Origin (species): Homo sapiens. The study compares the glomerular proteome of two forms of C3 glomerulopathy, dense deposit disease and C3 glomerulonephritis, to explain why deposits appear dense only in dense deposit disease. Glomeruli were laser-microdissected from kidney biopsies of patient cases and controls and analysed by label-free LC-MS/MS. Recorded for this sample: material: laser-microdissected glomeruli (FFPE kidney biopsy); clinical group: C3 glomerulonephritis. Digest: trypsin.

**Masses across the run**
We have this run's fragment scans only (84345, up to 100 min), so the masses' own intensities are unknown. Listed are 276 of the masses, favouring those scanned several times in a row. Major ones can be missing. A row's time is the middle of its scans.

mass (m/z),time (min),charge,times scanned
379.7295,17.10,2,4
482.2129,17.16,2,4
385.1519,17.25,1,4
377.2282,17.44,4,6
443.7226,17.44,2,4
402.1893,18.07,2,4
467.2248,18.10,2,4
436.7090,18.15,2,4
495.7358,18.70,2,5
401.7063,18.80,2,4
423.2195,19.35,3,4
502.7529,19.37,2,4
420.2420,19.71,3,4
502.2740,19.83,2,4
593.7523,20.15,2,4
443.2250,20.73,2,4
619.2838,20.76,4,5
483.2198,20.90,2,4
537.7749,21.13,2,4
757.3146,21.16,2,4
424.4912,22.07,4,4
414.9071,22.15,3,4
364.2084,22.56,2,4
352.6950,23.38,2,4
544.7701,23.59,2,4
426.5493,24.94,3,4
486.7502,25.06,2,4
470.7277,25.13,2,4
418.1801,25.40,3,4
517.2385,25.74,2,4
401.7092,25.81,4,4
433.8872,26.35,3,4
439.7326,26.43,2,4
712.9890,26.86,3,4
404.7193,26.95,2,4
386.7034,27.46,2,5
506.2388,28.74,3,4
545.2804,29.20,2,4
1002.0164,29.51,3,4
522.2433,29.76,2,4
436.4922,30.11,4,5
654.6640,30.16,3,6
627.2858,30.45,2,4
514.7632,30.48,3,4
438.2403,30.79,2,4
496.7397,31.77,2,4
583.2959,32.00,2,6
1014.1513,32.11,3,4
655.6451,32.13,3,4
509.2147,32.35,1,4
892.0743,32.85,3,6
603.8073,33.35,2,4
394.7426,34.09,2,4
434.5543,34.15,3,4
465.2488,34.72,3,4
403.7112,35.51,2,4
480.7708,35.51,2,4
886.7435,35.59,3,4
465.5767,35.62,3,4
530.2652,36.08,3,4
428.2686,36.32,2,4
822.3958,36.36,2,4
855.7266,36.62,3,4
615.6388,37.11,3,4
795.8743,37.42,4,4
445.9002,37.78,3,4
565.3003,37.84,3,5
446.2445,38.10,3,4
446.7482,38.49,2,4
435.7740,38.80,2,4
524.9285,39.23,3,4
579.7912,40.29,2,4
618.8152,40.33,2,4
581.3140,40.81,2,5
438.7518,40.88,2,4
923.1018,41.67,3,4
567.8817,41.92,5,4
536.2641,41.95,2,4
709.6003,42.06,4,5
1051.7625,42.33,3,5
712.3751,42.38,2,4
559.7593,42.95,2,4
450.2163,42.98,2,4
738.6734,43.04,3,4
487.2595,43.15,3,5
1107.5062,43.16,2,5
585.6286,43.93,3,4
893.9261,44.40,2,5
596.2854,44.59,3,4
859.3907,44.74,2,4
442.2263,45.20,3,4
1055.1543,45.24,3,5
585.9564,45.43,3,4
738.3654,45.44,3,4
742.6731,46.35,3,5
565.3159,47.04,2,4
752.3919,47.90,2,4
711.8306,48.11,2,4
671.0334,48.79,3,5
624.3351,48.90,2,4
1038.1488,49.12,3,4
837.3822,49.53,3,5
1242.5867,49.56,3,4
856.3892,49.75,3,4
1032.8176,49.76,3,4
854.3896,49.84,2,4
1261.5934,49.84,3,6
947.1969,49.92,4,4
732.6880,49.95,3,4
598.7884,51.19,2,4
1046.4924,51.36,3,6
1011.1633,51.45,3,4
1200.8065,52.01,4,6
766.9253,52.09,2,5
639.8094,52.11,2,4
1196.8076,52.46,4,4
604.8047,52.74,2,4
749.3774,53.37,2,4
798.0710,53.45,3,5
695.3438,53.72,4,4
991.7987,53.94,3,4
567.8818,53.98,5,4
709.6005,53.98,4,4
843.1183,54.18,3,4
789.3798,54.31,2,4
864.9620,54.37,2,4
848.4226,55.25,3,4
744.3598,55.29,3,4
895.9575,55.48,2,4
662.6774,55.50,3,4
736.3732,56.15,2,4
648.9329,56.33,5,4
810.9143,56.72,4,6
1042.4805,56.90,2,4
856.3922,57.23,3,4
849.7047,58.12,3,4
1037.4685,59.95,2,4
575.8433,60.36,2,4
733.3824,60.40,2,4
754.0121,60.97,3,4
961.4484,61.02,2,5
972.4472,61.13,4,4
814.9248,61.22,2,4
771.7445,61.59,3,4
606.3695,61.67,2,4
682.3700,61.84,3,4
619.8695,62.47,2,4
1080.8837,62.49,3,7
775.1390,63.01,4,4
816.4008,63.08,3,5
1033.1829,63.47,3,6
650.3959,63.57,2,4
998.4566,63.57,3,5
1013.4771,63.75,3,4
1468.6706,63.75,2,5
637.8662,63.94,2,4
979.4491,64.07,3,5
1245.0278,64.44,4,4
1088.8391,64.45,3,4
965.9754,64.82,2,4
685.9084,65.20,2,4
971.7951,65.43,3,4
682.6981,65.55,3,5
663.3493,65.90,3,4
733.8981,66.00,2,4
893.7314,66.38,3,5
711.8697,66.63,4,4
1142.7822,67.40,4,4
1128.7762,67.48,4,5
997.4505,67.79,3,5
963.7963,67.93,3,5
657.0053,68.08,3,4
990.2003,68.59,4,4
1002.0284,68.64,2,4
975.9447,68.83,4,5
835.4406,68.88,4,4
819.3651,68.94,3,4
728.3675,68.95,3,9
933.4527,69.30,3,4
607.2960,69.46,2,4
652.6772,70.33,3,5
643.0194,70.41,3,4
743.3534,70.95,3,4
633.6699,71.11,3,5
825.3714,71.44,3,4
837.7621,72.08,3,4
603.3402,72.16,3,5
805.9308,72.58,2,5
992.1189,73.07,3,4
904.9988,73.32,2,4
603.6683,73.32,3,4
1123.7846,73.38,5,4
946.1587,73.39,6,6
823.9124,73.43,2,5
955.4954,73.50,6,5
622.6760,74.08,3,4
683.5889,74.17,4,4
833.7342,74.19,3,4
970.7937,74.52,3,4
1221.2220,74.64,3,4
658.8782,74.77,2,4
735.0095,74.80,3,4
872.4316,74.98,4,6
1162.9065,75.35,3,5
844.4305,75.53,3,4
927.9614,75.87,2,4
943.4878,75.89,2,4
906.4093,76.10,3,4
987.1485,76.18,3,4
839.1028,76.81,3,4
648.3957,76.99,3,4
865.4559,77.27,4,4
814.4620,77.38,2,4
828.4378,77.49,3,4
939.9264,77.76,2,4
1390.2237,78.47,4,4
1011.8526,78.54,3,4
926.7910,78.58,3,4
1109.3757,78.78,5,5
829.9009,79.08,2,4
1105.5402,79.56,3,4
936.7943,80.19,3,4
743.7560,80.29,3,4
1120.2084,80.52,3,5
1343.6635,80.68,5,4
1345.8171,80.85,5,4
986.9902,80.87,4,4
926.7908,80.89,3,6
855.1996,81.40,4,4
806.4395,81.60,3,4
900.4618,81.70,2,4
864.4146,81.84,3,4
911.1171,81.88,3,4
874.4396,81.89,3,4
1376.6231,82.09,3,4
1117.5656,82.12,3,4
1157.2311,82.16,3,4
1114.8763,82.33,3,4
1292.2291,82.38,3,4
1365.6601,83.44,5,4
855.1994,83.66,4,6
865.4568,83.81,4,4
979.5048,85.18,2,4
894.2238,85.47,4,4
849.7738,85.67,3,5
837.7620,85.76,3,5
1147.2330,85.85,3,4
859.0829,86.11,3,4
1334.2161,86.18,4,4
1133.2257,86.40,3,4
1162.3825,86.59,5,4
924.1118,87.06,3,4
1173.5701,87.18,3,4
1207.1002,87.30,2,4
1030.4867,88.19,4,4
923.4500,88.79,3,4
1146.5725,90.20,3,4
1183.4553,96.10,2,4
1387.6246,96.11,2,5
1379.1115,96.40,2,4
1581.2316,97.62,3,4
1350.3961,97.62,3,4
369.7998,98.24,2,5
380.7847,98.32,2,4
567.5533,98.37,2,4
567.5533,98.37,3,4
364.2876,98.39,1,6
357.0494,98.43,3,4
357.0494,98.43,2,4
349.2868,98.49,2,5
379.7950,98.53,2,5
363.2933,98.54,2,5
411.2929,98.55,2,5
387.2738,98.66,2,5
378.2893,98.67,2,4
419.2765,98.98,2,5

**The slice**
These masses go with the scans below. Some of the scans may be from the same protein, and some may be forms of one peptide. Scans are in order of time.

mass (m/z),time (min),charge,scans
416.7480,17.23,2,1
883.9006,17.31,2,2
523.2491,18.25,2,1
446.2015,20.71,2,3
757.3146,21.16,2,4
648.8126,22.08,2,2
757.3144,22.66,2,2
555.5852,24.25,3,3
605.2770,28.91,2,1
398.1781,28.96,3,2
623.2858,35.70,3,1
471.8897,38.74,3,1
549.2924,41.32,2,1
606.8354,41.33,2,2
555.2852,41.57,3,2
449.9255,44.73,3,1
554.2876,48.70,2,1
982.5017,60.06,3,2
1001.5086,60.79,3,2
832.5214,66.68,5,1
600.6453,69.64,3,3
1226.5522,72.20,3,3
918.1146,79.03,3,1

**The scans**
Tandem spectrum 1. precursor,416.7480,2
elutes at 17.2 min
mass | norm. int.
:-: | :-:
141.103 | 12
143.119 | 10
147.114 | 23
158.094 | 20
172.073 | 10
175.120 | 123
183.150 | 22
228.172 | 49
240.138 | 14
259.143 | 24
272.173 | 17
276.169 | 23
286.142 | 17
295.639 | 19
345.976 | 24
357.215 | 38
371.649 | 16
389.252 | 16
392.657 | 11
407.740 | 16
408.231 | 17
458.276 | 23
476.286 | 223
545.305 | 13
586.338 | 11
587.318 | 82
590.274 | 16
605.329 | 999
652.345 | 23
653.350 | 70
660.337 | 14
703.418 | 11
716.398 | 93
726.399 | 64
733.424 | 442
First choice: VKESITR
Match confidence: confident
Peaks accounted for:
y1-17	158.094
y1	175.120
b2	228.172
y2-17	259.143
y2	276.169
b3	357.215
y3	389.252
y4-18	458.276
y4	476.286
y5-18	587.318
y5	605.329
y6-17	716.398
y6	733.424

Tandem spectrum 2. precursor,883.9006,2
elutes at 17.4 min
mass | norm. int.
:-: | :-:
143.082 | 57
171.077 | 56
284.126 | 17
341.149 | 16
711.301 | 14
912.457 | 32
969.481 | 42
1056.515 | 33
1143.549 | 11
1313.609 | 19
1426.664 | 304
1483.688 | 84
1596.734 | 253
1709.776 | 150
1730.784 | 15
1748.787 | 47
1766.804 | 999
First choice: GP(ox)P(ox)GP(ox)P(ox)GSSGP(ox)P(ox)GPAGATGR
Match confidence: unlikely
Runners-up: GP(ox)P(ox)GP(ox)P(ox)GSSGPP(ox)GP(ox)AGATGR, unlikely
Peaks accounted for, taking the likeliest candidate:
a2	143.082
b2	171.077
b3	284.126
b4	341.149
b8	711.301
y10	912.457
y11	969.481
y12	1056.515
y13	1143.549
y15	1313.609
y16	1426.664
y17	1483.688
y18	1596.734
y19	1709.776
p	1766.804

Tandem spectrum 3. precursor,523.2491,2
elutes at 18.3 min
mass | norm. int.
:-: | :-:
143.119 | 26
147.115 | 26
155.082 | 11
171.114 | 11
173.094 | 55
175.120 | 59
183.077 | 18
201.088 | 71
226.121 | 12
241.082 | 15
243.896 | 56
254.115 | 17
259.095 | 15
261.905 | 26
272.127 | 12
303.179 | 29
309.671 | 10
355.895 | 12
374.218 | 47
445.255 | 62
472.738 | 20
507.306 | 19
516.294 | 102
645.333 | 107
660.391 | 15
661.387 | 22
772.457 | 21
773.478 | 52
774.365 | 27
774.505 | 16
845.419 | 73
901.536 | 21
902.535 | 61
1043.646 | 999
First choice: EAAEEAAAGAR
Match confidence: confident
Peaks accounted for:
a2	173.094
y1	175.120
b2-18	183.077
b2	201.088
b3-18	254.115
b3	272.127
y3	303.179
y4	374.218
y5	445.255
y6	516.294
y7	645.333
y9	845.419

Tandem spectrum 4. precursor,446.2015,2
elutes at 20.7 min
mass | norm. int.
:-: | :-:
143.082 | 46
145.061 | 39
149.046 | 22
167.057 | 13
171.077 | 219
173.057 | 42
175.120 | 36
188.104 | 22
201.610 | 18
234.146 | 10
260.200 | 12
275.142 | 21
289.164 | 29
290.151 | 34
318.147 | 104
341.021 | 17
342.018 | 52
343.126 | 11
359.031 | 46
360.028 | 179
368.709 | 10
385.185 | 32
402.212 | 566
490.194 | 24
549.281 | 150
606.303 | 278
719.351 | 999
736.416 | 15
First choice: GDP(ox)GFP(ox)GGR
Match confidence: probable
Peaks accounted for:
int. P(ox)G-28	143.082
a2	145.061
int. P(ox)G	171.077
b2	173.057
y1	175.120
y4^2+	201.610
y5^2+	275.142
y3	289.164
int. P(ox)GF	318.147
b4	343.126
y4-17	385.185
y4	402.212
b5	490.194
y5	549.281
y6	606.303
y7	719.351

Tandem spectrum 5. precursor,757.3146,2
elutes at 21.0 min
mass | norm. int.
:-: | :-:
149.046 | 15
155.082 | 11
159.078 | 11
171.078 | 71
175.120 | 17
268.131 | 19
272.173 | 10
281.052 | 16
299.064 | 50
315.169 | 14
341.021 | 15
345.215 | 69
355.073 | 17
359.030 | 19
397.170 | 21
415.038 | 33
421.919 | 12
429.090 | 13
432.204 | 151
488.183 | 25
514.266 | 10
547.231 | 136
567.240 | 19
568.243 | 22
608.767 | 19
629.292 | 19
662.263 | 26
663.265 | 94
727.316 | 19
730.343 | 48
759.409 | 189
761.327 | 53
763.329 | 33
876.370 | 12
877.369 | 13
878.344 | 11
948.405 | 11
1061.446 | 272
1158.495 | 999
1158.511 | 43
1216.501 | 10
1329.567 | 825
First choice: GEP(ox)GP(ox)PADVDDC(cam)PR
Match confidence: unlikely
Runners-up: GEP(ox)GPP(ox)ADVDDC(cam)PR, unlikely
Peaks accounted for, taking the likeliest candidate:
a2	159.078
y1	175.120
y2	272.173
y3	432.204
y4	547.231
b6	567.240
y5	662.263
y6	761.327

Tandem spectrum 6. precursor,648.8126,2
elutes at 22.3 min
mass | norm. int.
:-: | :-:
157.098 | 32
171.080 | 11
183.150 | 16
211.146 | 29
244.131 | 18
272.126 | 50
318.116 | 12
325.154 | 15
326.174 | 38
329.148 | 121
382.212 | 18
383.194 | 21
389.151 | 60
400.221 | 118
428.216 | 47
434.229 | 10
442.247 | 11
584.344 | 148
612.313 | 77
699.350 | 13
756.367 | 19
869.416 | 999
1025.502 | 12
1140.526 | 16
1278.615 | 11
First choice: GVDGVP(ox)GSP(ox)GPP(ox)GR
Match confidence: likely
Peaks accounted for:
b2	157.098
a3	244.131
b3	272.126
int. GPP(ox)G	325.154
b4	329.148
a5	400.221
b5	428.216
y4	442.247
y6	612.313
y7	699.350
y8	756.367
y9	869.416
y11	1025.502
y12	1140.526

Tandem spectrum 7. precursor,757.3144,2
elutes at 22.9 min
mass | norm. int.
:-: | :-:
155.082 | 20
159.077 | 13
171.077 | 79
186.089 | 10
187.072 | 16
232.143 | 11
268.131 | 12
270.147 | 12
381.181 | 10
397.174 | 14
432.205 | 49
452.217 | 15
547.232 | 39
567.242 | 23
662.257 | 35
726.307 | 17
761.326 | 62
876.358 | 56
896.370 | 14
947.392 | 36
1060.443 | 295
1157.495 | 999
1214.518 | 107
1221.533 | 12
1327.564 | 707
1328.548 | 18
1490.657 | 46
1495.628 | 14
First choice: GEP(ox)GPP(ox)ADVDDC(cam)PR
Match confidence: probable
Peaks accounted for:
int. GP	155.082
a2	159.077
int. P(ox)G	171.077
b2	187.072
int. P(ox)GP	268.131
int. P(ox)GPP(ox)	381.181
int. EP(ox)GP	397.174
y3	432.205
int. P(ox)GPP(ox)A	452.217
y4	547.232
b6	567.242
y5	662.257
y6	761.326
y7	876.358
y8	947.392
y9	1060.443
y10	1157.495
y11	1214.518
y12	1327.564

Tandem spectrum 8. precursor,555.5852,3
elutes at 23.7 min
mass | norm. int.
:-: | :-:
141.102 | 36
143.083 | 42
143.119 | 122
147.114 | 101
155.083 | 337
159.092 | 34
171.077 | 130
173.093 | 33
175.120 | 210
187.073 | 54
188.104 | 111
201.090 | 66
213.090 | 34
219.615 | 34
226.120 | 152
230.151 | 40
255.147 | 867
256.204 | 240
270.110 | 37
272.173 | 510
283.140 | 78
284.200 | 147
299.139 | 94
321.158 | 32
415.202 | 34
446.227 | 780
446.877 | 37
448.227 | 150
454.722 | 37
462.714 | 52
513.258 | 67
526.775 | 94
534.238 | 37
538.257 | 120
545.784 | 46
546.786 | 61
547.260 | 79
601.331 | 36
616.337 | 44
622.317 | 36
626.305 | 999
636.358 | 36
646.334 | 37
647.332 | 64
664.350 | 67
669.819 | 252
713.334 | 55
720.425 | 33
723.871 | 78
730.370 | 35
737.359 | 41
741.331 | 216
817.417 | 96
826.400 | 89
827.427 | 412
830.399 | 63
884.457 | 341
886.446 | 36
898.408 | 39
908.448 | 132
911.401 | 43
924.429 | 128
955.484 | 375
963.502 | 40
First choice: GPDGPP(ox)GFP(ox)GQP(ox)GSHGR
Match confidence: likely
Peaks accounted for:
b2	155.083
y1	175.120
y4-18^2+	219.615
b3	270.110
int. P(ox)GQ	299.139
int. PP(ox)GF	415.202
y9^2+	462.714
y5	513.258
y6	626.305
y13^2+	669.819
a8	713.334
b8	741.331
b10	911.401
y9	924.429

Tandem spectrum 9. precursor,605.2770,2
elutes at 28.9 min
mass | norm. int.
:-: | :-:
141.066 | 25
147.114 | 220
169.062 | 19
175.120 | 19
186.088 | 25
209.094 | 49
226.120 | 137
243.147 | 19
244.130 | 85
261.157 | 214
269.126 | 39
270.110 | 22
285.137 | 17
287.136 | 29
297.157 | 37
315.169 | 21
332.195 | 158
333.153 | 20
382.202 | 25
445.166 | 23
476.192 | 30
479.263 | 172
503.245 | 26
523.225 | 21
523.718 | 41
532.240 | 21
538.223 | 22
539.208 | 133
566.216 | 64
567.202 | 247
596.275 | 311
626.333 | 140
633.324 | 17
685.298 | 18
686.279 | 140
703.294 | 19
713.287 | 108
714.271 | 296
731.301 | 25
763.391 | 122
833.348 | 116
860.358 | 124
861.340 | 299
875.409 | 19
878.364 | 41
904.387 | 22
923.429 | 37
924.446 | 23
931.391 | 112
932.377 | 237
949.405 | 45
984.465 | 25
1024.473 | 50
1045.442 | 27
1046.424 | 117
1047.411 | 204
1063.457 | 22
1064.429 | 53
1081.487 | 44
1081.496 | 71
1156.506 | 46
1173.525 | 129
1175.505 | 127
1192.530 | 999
First choice: QGTC(cam)HFFANK
Match confidence: confident
Peaks accounted for:
y1	147.114
b2-17	169.062
b2	186.088
y2-18	243.147
y2-17	244.130
y2	261.157
b3-18	269.126
b3-17	270.110
int. HF	285.137
b3	287.136
y3-17	315.169
y3	332.195
y6^2+	382.202
int. C(cam)HF	445.166
y4	479.263
int. HFFA	503.245
b9-18^2+	523.225
b9-17^2+	523.718
y9-18^2+	532.240
b5-18	566.216
b5-17	567.202
p-18^2+	596.275
y5	626.333
b6-18	713.287
b6-17	714.271
b6	731.301
y6	763.391
b7-18	860.358
b7-17	861.340
b7	878.364
y7	923.429
b8-18	931.391
b8-17	932.377
b8	949.405
y8	1024.473
b9-18	1045.442
b9-17	1046.424
b9	1063.457
y9	1081.487

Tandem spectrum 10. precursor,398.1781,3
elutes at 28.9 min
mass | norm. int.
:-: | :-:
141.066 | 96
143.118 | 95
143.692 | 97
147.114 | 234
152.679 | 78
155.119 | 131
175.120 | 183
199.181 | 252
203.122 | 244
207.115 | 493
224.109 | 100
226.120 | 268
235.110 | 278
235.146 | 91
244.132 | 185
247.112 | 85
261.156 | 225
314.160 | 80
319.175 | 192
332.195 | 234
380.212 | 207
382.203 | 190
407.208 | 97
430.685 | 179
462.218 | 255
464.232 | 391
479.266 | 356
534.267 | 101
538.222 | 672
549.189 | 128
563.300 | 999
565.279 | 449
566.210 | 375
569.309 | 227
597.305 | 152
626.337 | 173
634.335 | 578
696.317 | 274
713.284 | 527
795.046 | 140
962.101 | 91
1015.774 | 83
Against scan 9, the neutral mass is about 17.03 Da lighter. Recurring here: that scan's y1, y2, y3, y4, y5 and y6^2+.
First choice: (pyro)-QGTC(cam)HFFANK
Match confidence: confident
Peaks accounted for:
a2	141.066
y1	147.114
y2-17	244.132
y2	261.156
y3	332.195
y6^2+	382.203
y7^2+	462.218
y4	479.266
b5-18	549.189
y5	626.337

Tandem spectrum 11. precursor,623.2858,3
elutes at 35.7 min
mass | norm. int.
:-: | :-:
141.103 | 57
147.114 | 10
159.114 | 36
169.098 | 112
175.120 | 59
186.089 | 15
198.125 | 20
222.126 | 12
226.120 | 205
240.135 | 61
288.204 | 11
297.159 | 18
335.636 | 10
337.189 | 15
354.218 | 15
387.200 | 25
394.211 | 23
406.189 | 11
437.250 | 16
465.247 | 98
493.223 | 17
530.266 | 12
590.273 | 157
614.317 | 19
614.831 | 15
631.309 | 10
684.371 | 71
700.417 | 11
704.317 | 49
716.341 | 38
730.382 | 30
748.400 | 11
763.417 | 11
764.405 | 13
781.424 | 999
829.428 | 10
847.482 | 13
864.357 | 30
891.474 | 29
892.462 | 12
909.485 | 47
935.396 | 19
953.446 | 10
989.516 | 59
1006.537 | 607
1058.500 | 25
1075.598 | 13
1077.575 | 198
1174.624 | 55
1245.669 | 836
First choice: SPYTVTVGQAC(cam)NPSAC(cam)R
Match confidence: probable
Peaks accounted for:
y1	175.120
y3	406.189
y4	493.223
b5-18	530.266
y5	590.273
b6-18	631.309
y6	704.317
b7-18	730.382
b7	748.400
y7	864.357
y8	935.396
Probable second peptide in the scan: APAPQPPSLPDR, charge 2, m/z 623.33; its peaks: b2 169.098, b3 240.135, b4 337.189, y3 387.200, b5 465.247, y6 684.371, y7 781.424, y8 909.485, y9 1006.537, y10 1077.575, y11 1174.624

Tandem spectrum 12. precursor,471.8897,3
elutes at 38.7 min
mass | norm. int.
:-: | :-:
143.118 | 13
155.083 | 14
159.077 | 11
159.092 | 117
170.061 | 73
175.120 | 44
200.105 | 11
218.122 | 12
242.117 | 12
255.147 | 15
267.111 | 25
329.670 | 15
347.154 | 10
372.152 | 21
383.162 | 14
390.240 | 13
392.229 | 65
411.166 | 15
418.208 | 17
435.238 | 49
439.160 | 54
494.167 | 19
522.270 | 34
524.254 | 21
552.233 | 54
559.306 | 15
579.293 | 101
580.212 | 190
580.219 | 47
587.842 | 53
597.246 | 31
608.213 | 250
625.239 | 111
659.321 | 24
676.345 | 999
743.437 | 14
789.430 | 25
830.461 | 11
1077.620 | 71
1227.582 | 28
First choice: WGDEHIPGSPYR
Match confidence: confident
Peaks accounted for:
int. PG	155.083
W immonium	159.092
y1	175.120
y3^2+	218.122
int. PGS	242.117
int. EH	267.111
y6-18^2+	329.670
y3-17	418.208
y3	435.238
int. GDEH	439.160
y4	522.270
y5	579.293
a5	597.246
b5	625.239
y6-17	659.321
y6	676.345
y7	789.430
y11	1227.582

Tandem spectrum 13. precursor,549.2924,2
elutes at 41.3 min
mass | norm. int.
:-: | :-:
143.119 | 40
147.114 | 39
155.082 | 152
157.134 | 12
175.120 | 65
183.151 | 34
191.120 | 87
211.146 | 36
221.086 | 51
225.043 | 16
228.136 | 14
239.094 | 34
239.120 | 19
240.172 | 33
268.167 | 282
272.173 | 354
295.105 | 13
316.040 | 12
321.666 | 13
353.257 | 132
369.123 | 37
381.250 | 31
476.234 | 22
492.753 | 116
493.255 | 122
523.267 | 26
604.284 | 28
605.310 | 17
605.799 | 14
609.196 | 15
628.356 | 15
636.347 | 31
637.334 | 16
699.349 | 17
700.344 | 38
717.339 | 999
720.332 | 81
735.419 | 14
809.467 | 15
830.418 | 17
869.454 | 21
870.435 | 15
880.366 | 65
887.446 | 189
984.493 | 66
First choice: IPGLP(ox)GAP(ox)GMR
Match confidence: likely
Runners-up: IPGLP(ox)GAPGM(ox)R, unlikely
Peaks accounted for, taking the likeliest candidate:
int. PG	155.082
y1	175.120
a2	183.151
b2	211.146
a3	240.172
b3	268.167
a4	353.257
b4	381.250
y4	476.234
y10^2+	492.753
y10^2+ 13C	493.255
y6	604.284
y7	717.339
b8	735.419
y8	830.418
y9-17	870.435
y9	887.446
y10	984.493

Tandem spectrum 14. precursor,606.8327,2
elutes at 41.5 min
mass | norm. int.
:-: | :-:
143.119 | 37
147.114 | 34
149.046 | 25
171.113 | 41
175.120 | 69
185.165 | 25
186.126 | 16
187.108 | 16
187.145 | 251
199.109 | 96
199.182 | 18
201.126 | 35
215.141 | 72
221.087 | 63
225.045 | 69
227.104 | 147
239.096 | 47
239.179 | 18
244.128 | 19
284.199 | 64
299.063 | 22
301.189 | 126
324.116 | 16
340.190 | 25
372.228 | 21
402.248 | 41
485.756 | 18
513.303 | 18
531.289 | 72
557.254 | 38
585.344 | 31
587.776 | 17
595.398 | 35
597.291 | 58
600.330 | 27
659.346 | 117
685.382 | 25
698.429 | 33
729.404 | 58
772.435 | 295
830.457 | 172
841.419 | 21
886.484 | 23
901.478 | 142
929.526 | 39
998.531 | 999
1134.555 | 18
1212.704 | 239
First choice: TLPELQEQVR
Match confidence: confident
Peaks accounted for:
y1	175.120
a2	187.145
int. PE-28	199.109
b2	215.141
int. PE	227.104
a3	284.199
int. LPE	340.190
y3	402.248
y4	531.289
int. PELQE	597.291
y5	659.346
y6	772.435
y7	901.478
y8	998.531

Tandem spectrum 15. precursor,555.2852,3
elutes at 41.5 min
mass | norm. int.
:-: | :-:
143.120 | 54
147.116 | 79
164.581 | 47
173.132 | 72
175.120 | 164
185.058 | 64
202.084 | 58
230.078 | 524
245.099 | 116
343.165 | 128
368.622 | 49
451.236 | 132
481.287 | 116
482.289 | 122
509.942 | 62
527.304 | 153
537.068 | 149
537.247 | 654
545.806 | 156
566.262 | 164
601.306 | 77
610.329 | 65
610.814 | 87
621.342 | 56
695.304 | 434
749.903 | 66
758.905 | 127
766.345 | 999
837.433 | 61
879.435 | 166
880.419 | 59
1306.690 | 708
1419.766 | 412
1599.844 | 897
First choice: M(ox)PLSEEAIRPYVSR
Match confidence: probable
Runners-up: MP(ox)LSEEAIRPYVSR, unlikely
Peaks accounted for, taking the likeliest candidate:
y1	175.120
b2	245.099
y8^2+	481.287
y9^2+	545.806
y10^2+	610.329
y5	621.342
y13-18^2+	749.903
y13^2+	758.905
y11	1306.690
y12	1419.766

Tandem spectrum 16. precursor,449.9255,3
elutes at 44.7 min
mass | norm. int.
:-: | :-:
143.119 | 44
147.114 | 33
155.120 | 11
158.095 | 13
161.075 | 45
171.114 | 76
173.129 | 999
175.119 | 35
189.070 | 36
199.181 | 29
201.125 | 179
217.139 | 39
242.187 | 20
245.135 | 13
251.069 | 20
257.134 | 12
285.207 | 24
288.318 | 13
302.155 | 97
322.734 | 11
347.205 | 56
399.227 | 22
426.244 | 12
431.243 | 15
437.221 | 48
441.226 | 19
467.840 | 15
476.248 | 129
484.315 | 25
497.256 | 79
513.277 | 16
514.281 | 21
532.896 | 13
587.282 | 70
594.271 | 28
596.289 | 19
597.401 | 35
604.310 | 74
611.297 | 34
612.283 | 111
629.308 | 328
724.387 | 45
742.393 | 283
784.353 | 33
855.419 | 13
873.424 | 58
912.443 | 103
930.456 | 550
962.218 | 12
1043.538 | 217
First choice: LKELIFQETAR
Match confidence: probable
Peaks accounted for:
y1-17	158.095
y1	175.119
b2	242.187
y3	347.205
y4	476.248
b4	484.315
y5-17	587.282
b5	597.401
y5	604.310

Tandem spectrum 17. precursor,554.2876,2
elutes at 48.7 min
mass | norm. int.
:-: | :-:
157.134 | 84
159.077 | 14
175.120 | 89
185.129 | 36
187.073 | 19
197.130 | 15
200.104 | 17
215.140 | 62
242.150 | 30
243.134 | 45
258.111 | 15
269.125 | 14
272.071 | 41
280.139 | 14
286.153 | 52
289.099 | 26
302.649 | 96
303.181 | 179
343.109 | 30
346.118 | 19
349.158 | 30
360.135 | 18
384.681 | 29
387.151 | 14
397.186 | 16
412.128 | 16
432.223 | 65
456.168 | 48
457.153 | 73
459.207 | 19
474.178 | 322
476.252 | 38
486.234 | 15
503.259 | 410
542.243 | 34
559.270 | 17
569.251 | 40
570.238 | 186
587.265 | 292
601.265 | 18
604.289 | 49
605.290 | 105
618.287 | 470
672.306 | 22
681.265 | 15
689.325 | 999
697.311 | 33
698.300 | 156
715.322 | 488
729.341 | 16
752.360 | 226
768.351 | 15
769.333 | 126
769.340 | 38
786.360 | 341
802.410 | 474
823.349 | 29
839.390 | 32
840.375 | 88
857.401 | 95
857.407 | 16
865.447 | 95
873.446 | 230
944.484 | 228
First choice: ELIFEETAR
Match confidence: possible
Peaks accounted for:
y1	175.120
a2	215.140
b2	243.134
y4	476.252
y5	605.290
y6	752.360
y7	865.447

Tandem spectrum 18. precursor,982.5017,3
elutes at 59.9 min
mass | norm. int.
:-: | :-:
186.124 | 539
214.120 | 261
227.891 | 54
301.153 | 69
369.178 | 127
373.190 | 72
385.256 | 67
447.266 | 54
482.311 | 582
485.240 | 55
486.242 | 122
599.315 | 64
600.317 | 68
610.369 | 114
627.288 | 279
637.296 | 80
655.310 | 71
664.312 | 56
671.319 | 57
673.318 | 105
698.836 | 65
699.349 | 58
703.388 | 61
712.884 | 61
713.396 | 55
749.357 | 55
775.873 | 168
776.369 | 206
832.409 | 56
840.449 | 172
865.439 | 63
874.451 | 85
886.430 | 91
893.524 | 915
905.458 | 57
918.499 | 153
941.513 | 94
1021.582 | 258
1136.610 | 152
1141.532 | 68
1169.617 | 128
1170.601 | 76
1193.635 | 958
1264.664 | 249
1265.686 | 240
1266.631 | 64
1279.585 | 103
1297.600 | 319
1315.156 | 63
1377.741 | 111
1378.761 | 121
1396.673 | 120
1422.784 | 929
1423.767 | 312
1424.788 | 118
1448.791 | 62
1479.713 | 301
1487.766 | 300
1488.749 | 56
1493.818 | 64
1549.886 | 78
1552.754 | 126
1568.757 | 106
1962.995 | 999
First choice: FGGEHVPNSPFQVTALAGDQPSVQPPLR
Match confidence: probable
Peaks accounted for:
int. PFQ	373.190
y3	385.256
y8^2+	447.266
y4	482.311
y5	610.369
b6	627.288
int. PNSPFQ	671.319
b13^2+	698.836
b14^2+	749.357
b15-18^2+	775.873
b15-17^2+	776.369
b16-18^2+	832.409
y8	893.524
b18^2+	905.458
y9	1021.582
y10	1136.610
y11	1193.635
y12	1264.664
b12-18	1279.585
b12	1297.600
y13	1377.741
b13	1396.673
y14	1448.791
b14-18	1479.713
b15	1568.757

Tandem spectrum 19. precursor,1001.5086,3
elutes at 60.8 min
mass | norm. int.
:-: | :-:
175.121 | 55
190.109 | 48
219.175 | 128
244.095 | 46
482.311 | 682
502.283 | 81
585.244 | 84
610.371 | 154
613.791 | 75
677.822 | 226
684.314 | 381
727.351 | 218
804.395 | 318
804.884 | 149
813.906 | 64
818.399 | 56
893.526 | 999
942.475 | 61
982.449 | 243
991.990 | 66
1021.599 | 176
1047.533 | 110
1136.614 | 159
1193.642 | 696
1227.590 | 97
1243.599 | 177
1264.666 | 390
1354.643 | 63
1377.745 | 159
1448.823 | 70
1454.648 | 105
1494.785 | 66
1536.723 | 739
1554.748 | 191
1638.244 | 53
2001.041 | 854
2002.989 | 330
First choice: FGGEH(cam)VPNSPFQVTALAGDQPSVQPPLR
Match confidence: possible
Runners-up: (cam)-FGGEHVPNSPFQVTALAGDQPSVQPPLR, unlikely
Peaks accounted for, taking the likeliest candidate:
y1	175.121
int. DQ	244.095
y4	482.311
y9-18^2+	502.283
b5	585.244
y5	610.371
b11^2+	613.791
b12^2+	677.822
b6	684.314
b13^2+	727.351
b15-18^2+	804.395
b15-17^2+	804.884
y8	893.526
b9	982.449
y9	1021.599
y10	1136.614
y11	1193.642
y12	1264.666
b12	1354.643
y13	1377.745
y14	1448.823
b14-18	1536.723
b14	1554.748

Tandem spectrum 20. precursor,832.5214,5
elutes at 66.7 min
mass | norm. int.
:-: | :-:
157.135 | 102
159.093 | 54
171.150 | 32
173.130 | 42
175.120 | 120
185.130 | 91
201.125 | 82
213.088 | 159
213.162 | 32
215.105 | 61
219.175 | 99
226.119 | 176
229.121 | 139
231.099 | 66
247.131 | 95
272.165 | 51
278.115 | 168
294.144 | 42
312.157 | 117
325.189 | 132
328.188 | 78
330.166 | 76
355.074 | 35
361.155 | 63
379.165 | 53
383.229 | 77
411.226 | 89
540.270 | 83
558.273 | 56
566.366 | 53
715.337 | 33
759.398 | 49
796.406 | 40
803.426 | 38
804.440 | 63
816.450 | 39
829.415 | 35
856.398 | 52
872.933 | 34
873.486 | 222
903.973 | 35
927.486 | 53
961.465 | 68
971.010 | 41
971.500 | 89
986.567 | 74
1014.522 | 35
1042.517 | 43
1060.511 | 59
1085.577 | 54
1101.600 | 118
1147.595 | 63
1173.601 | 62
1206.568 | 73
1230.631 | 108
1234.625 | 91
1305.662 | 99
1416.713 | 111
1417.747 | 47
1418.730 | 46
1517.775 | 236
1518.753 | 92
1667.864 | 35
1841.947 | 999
First choice: no reliable match
Seems to contain ions of: ETVVEVPQVTWEDIGGLEDVKR, charge 3, m/z 833.43; its peaks: y1 175.120, b2 231.099, b3 330.166, b5 558.273, y9 986.567, y11 1230.631, y12 1416.713, y16 1841.947

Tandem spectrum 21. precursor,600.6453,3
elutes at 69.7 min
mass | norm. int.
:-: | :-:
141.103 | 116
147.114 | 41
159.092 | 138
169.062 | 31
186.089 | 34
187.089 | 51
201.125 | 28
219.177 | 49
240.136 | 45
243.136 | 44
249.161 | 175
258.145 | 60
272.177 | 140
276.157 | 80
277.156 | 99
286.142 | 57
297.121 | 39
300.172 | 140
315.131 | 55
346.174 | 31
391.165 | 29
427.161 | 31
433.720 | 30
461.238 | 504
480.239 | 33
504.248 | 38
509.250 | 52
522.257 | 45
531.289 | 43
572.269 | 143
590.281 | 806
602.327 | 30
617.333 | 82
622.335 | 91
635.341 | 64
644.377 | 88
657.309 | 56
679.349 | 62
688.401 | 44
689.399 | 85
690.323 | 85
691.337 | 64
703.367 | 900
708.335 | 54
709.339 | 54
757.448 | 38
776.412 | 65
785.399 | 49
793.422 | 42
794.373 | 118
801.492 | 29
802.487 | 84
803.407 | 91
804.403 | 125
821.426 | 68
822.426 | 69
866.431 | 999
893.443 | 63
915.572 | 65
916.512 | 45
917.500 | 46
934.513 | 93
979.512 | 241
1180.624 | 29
First choice: LWTGYSLLYLEGQEK
Match confidence: confident
Peaks accounted for:
y1	147.114
W immonium	159.092
int. GQ	186.089
int. SL	201.125
int. LE	243.136
int. LY-28	249.161
y2-18	258.145
a2	272.177
y2	276.157
int. LY	277.156
int. EGQ-18	297.121
b2	300.172
int. EGQ	315.131
y7^2+	433.720
y4	461.238
y5-18	572.269
y5	590.281
b6-18	690.323
y6	703.367
b6	708.335
b7-18	803.407
b7	821.426
b7 13C	822.426
y7	866.431
b8	934.513
y8	979.512

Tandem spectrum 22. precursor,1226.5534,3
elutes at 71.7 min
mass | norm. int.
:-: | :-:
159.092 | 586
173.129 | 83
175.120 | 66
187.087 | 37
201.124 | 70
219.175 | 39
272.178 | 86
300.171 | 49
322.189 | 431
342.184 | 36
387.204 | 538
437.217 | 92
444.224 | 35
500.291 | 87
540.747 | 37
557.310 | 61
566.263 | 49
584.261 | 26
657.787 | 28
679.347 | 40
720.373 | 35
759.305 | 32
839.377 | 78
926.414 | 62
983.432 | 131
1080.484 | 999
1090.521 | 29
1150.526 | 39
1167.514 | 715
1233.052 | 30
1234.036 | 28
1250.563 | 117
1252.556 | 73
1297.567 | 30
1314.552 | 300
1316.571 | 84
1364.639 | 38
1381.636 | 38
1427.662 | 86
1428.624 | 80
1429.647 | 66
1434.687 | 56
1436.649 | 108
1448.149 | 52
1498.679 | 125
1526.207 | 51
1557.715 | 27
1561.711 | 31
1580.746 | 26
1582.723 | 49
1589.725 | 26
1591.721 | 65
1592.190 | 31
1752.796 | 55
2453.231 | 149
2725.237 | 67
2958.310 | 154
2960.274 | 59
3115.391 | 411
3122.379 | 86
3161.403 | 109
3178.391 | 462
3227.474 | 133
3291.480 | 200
First choice: SLWIGYSFLM(ox)HTGAGDQGGGQALM(ox)SPGSC(cam)LEDFR
Match confidence: confident
Peaks accounted for:
W immonium	159.092
a2	173.129
y1	175.120
b2	201.124
int. LW-28	272.178
int. LW	300.171
y2	322.189
b3	387.204
y3	437.217
b4	500.291
y9^2+	540.747
b5	557.310
y4	566.263
y10^2+	584.261
y11^2+	657.787
y5	679.347
b6	720.373
y6	839.377
y7	926.414
y8	983.432
y9	1080.484
b21^2+	1090.521
y10	1167.514
y11-64	1250.563
y25-17^2+	1297.567
y11	1314.552
b12-18	1434.687
y13	1498.679
b14	1580.746
b16	1752.796
y28	2958.310
y30-17	3161.403
y30	3178.391
y31-64	3227.474
y31	3291.480

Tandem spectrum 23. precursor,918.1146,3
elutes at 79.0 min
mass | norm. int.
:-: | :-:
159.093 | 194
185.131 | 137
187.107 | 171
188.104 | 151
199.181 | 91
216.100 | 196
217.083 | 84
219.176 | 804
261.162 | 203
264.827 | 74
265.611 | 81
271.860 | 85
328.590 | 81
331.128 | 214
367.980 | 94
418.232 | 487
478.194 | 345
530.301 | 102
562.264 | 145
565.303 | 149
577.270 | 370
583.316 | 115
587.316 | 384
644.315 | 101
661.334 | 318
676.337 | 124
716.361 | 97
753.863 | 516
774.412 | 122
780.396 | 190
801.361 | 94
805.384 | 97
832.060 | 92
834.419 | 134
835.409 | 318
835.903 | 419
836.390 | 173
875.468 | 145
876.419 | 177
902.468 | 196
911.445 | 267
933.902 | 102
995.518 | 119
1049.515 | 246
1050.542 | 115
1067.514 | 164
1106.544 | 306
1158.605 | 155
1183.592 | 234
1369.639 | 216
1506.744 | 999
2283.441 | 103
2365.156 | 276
First choice: (cam)-SADFVVEAIGDDVGTLGFSVEGPSQAK
Match confidence: likely
Peaks accounted for:
a2	188.104
b2	216.100
b3	331.128
b4	478.194
y5	530.301
b5	577.270
y6	587.316
b6	676.337
y7	716.361
b7	805.384
b8	876.419
y9	902.468
y10	1049.515
y11	1106.544

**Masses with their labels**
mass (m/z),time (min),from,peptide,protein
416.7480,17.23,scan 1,VKESITR,FLNA (or a close relative)
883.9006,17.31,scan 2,GP(ox)P(ox)GP(ox)P(ox)GSSGP(ox)P(ox)GPAGATGR (only a guess),"COL4A4, if the peptide is right"
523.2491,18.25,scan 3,EAAEEAAAGAR,KANK3
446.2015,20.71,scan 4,GDP(ox)GFP(ox)GGR,COL4A4
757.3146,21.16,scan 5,GEP(ox)GP(ox)PADVDDC(cam)PR (only a guess),"COL4A4, if the peptide is right"
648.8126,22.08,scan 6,GVDGVP(ox)GSP(ox)GPP(ox)GR (uncertain),"COL4A4, if the peptide is right"
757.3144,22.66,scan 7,GEP(ox)GPP(ox)ADVDDC(cam)PR,COL4A4
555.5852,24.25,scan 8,GPDGPP(ox)GFP(ox)GQP(ox)GSHGR (uncertain),"COL4A4, if the peptide is right"
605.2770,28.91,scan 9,QGTC(cam)HFFANK,COL4A4
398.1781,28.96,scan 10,(pyro)-QGTC(cam)HFFANK,COL4A4
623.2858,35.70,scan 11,SPYTVTVGQAC(cam)NPSAC(cam)R,FLNA
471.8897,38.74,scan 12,WGDEHIPGSPYR,FLNA
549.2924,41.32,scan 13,IPGLP(ox)GAP(ox)GMR (uncertain),"COL4A4, if the peptide is right"
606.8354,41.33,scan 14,TLPELQEQVR,KANK3
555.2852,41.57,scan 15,M(ox)PLSEEAIRPYVSR (site uncertain),COL4A4
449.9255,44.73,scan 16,LKELIFQETAR,MAPK3
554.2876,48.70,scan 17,ELIFEETAR (uncertain),"MAPK1, if the peptide is right"
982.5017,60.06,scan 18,FGGEHVPNSPFQVTALAGDQPSVQPPLR,FLNA
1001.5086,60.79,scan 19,FGGEH(cam)VPNSPFQVTALAGDQPSVQPPLR (only a guess),"FLNA, if the peptide is right"
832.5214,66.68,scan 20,not assigned,-
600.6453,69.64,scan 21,LWTGYSLLYLEGQEK,COL4A4
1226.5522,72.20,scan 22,SLWIGYSFLM(ox)HTGAGDQGGGQALM(ox)SPGSC(cam)LEDFR,COL4A4
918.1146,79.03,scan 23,(cam)-SADFVVEAIGDDVGTLGFSVEGPSQAK (uncertain),"FLNA, if the peptide is right"

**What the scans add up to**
- Scans 1, 11, 12 and 18: 4 peptides of Filamin-A (FLNA, P21333). These scans cover residues 468-484, 1726-1753, 2140-2146 and 2632-2643 of its 2647 residues. 1 of the peptides could also come from a close relative. Scans 19 and 23 may belong here too.
- Scans 3 and 14: 2 peptides of KN motif and ankyrin repeat domain-containing protein 3 (KANK3, Q6NY19). These scans cover residues 206-215 and 384-394 of its 821 residues.
- Scans 4, 7, 9, 10, 15, 21 and 22: 6 peptides of Collagen alpha-4(IV) chain (COL4A4, P53420). These scans cover residues 146-154, 1364-1377, 1487-1501, 1552-1565, 1594-1627 and 1638-1647 of its 1690 residues. Scans 2, 5, 6, 8 and 13 may belong here too.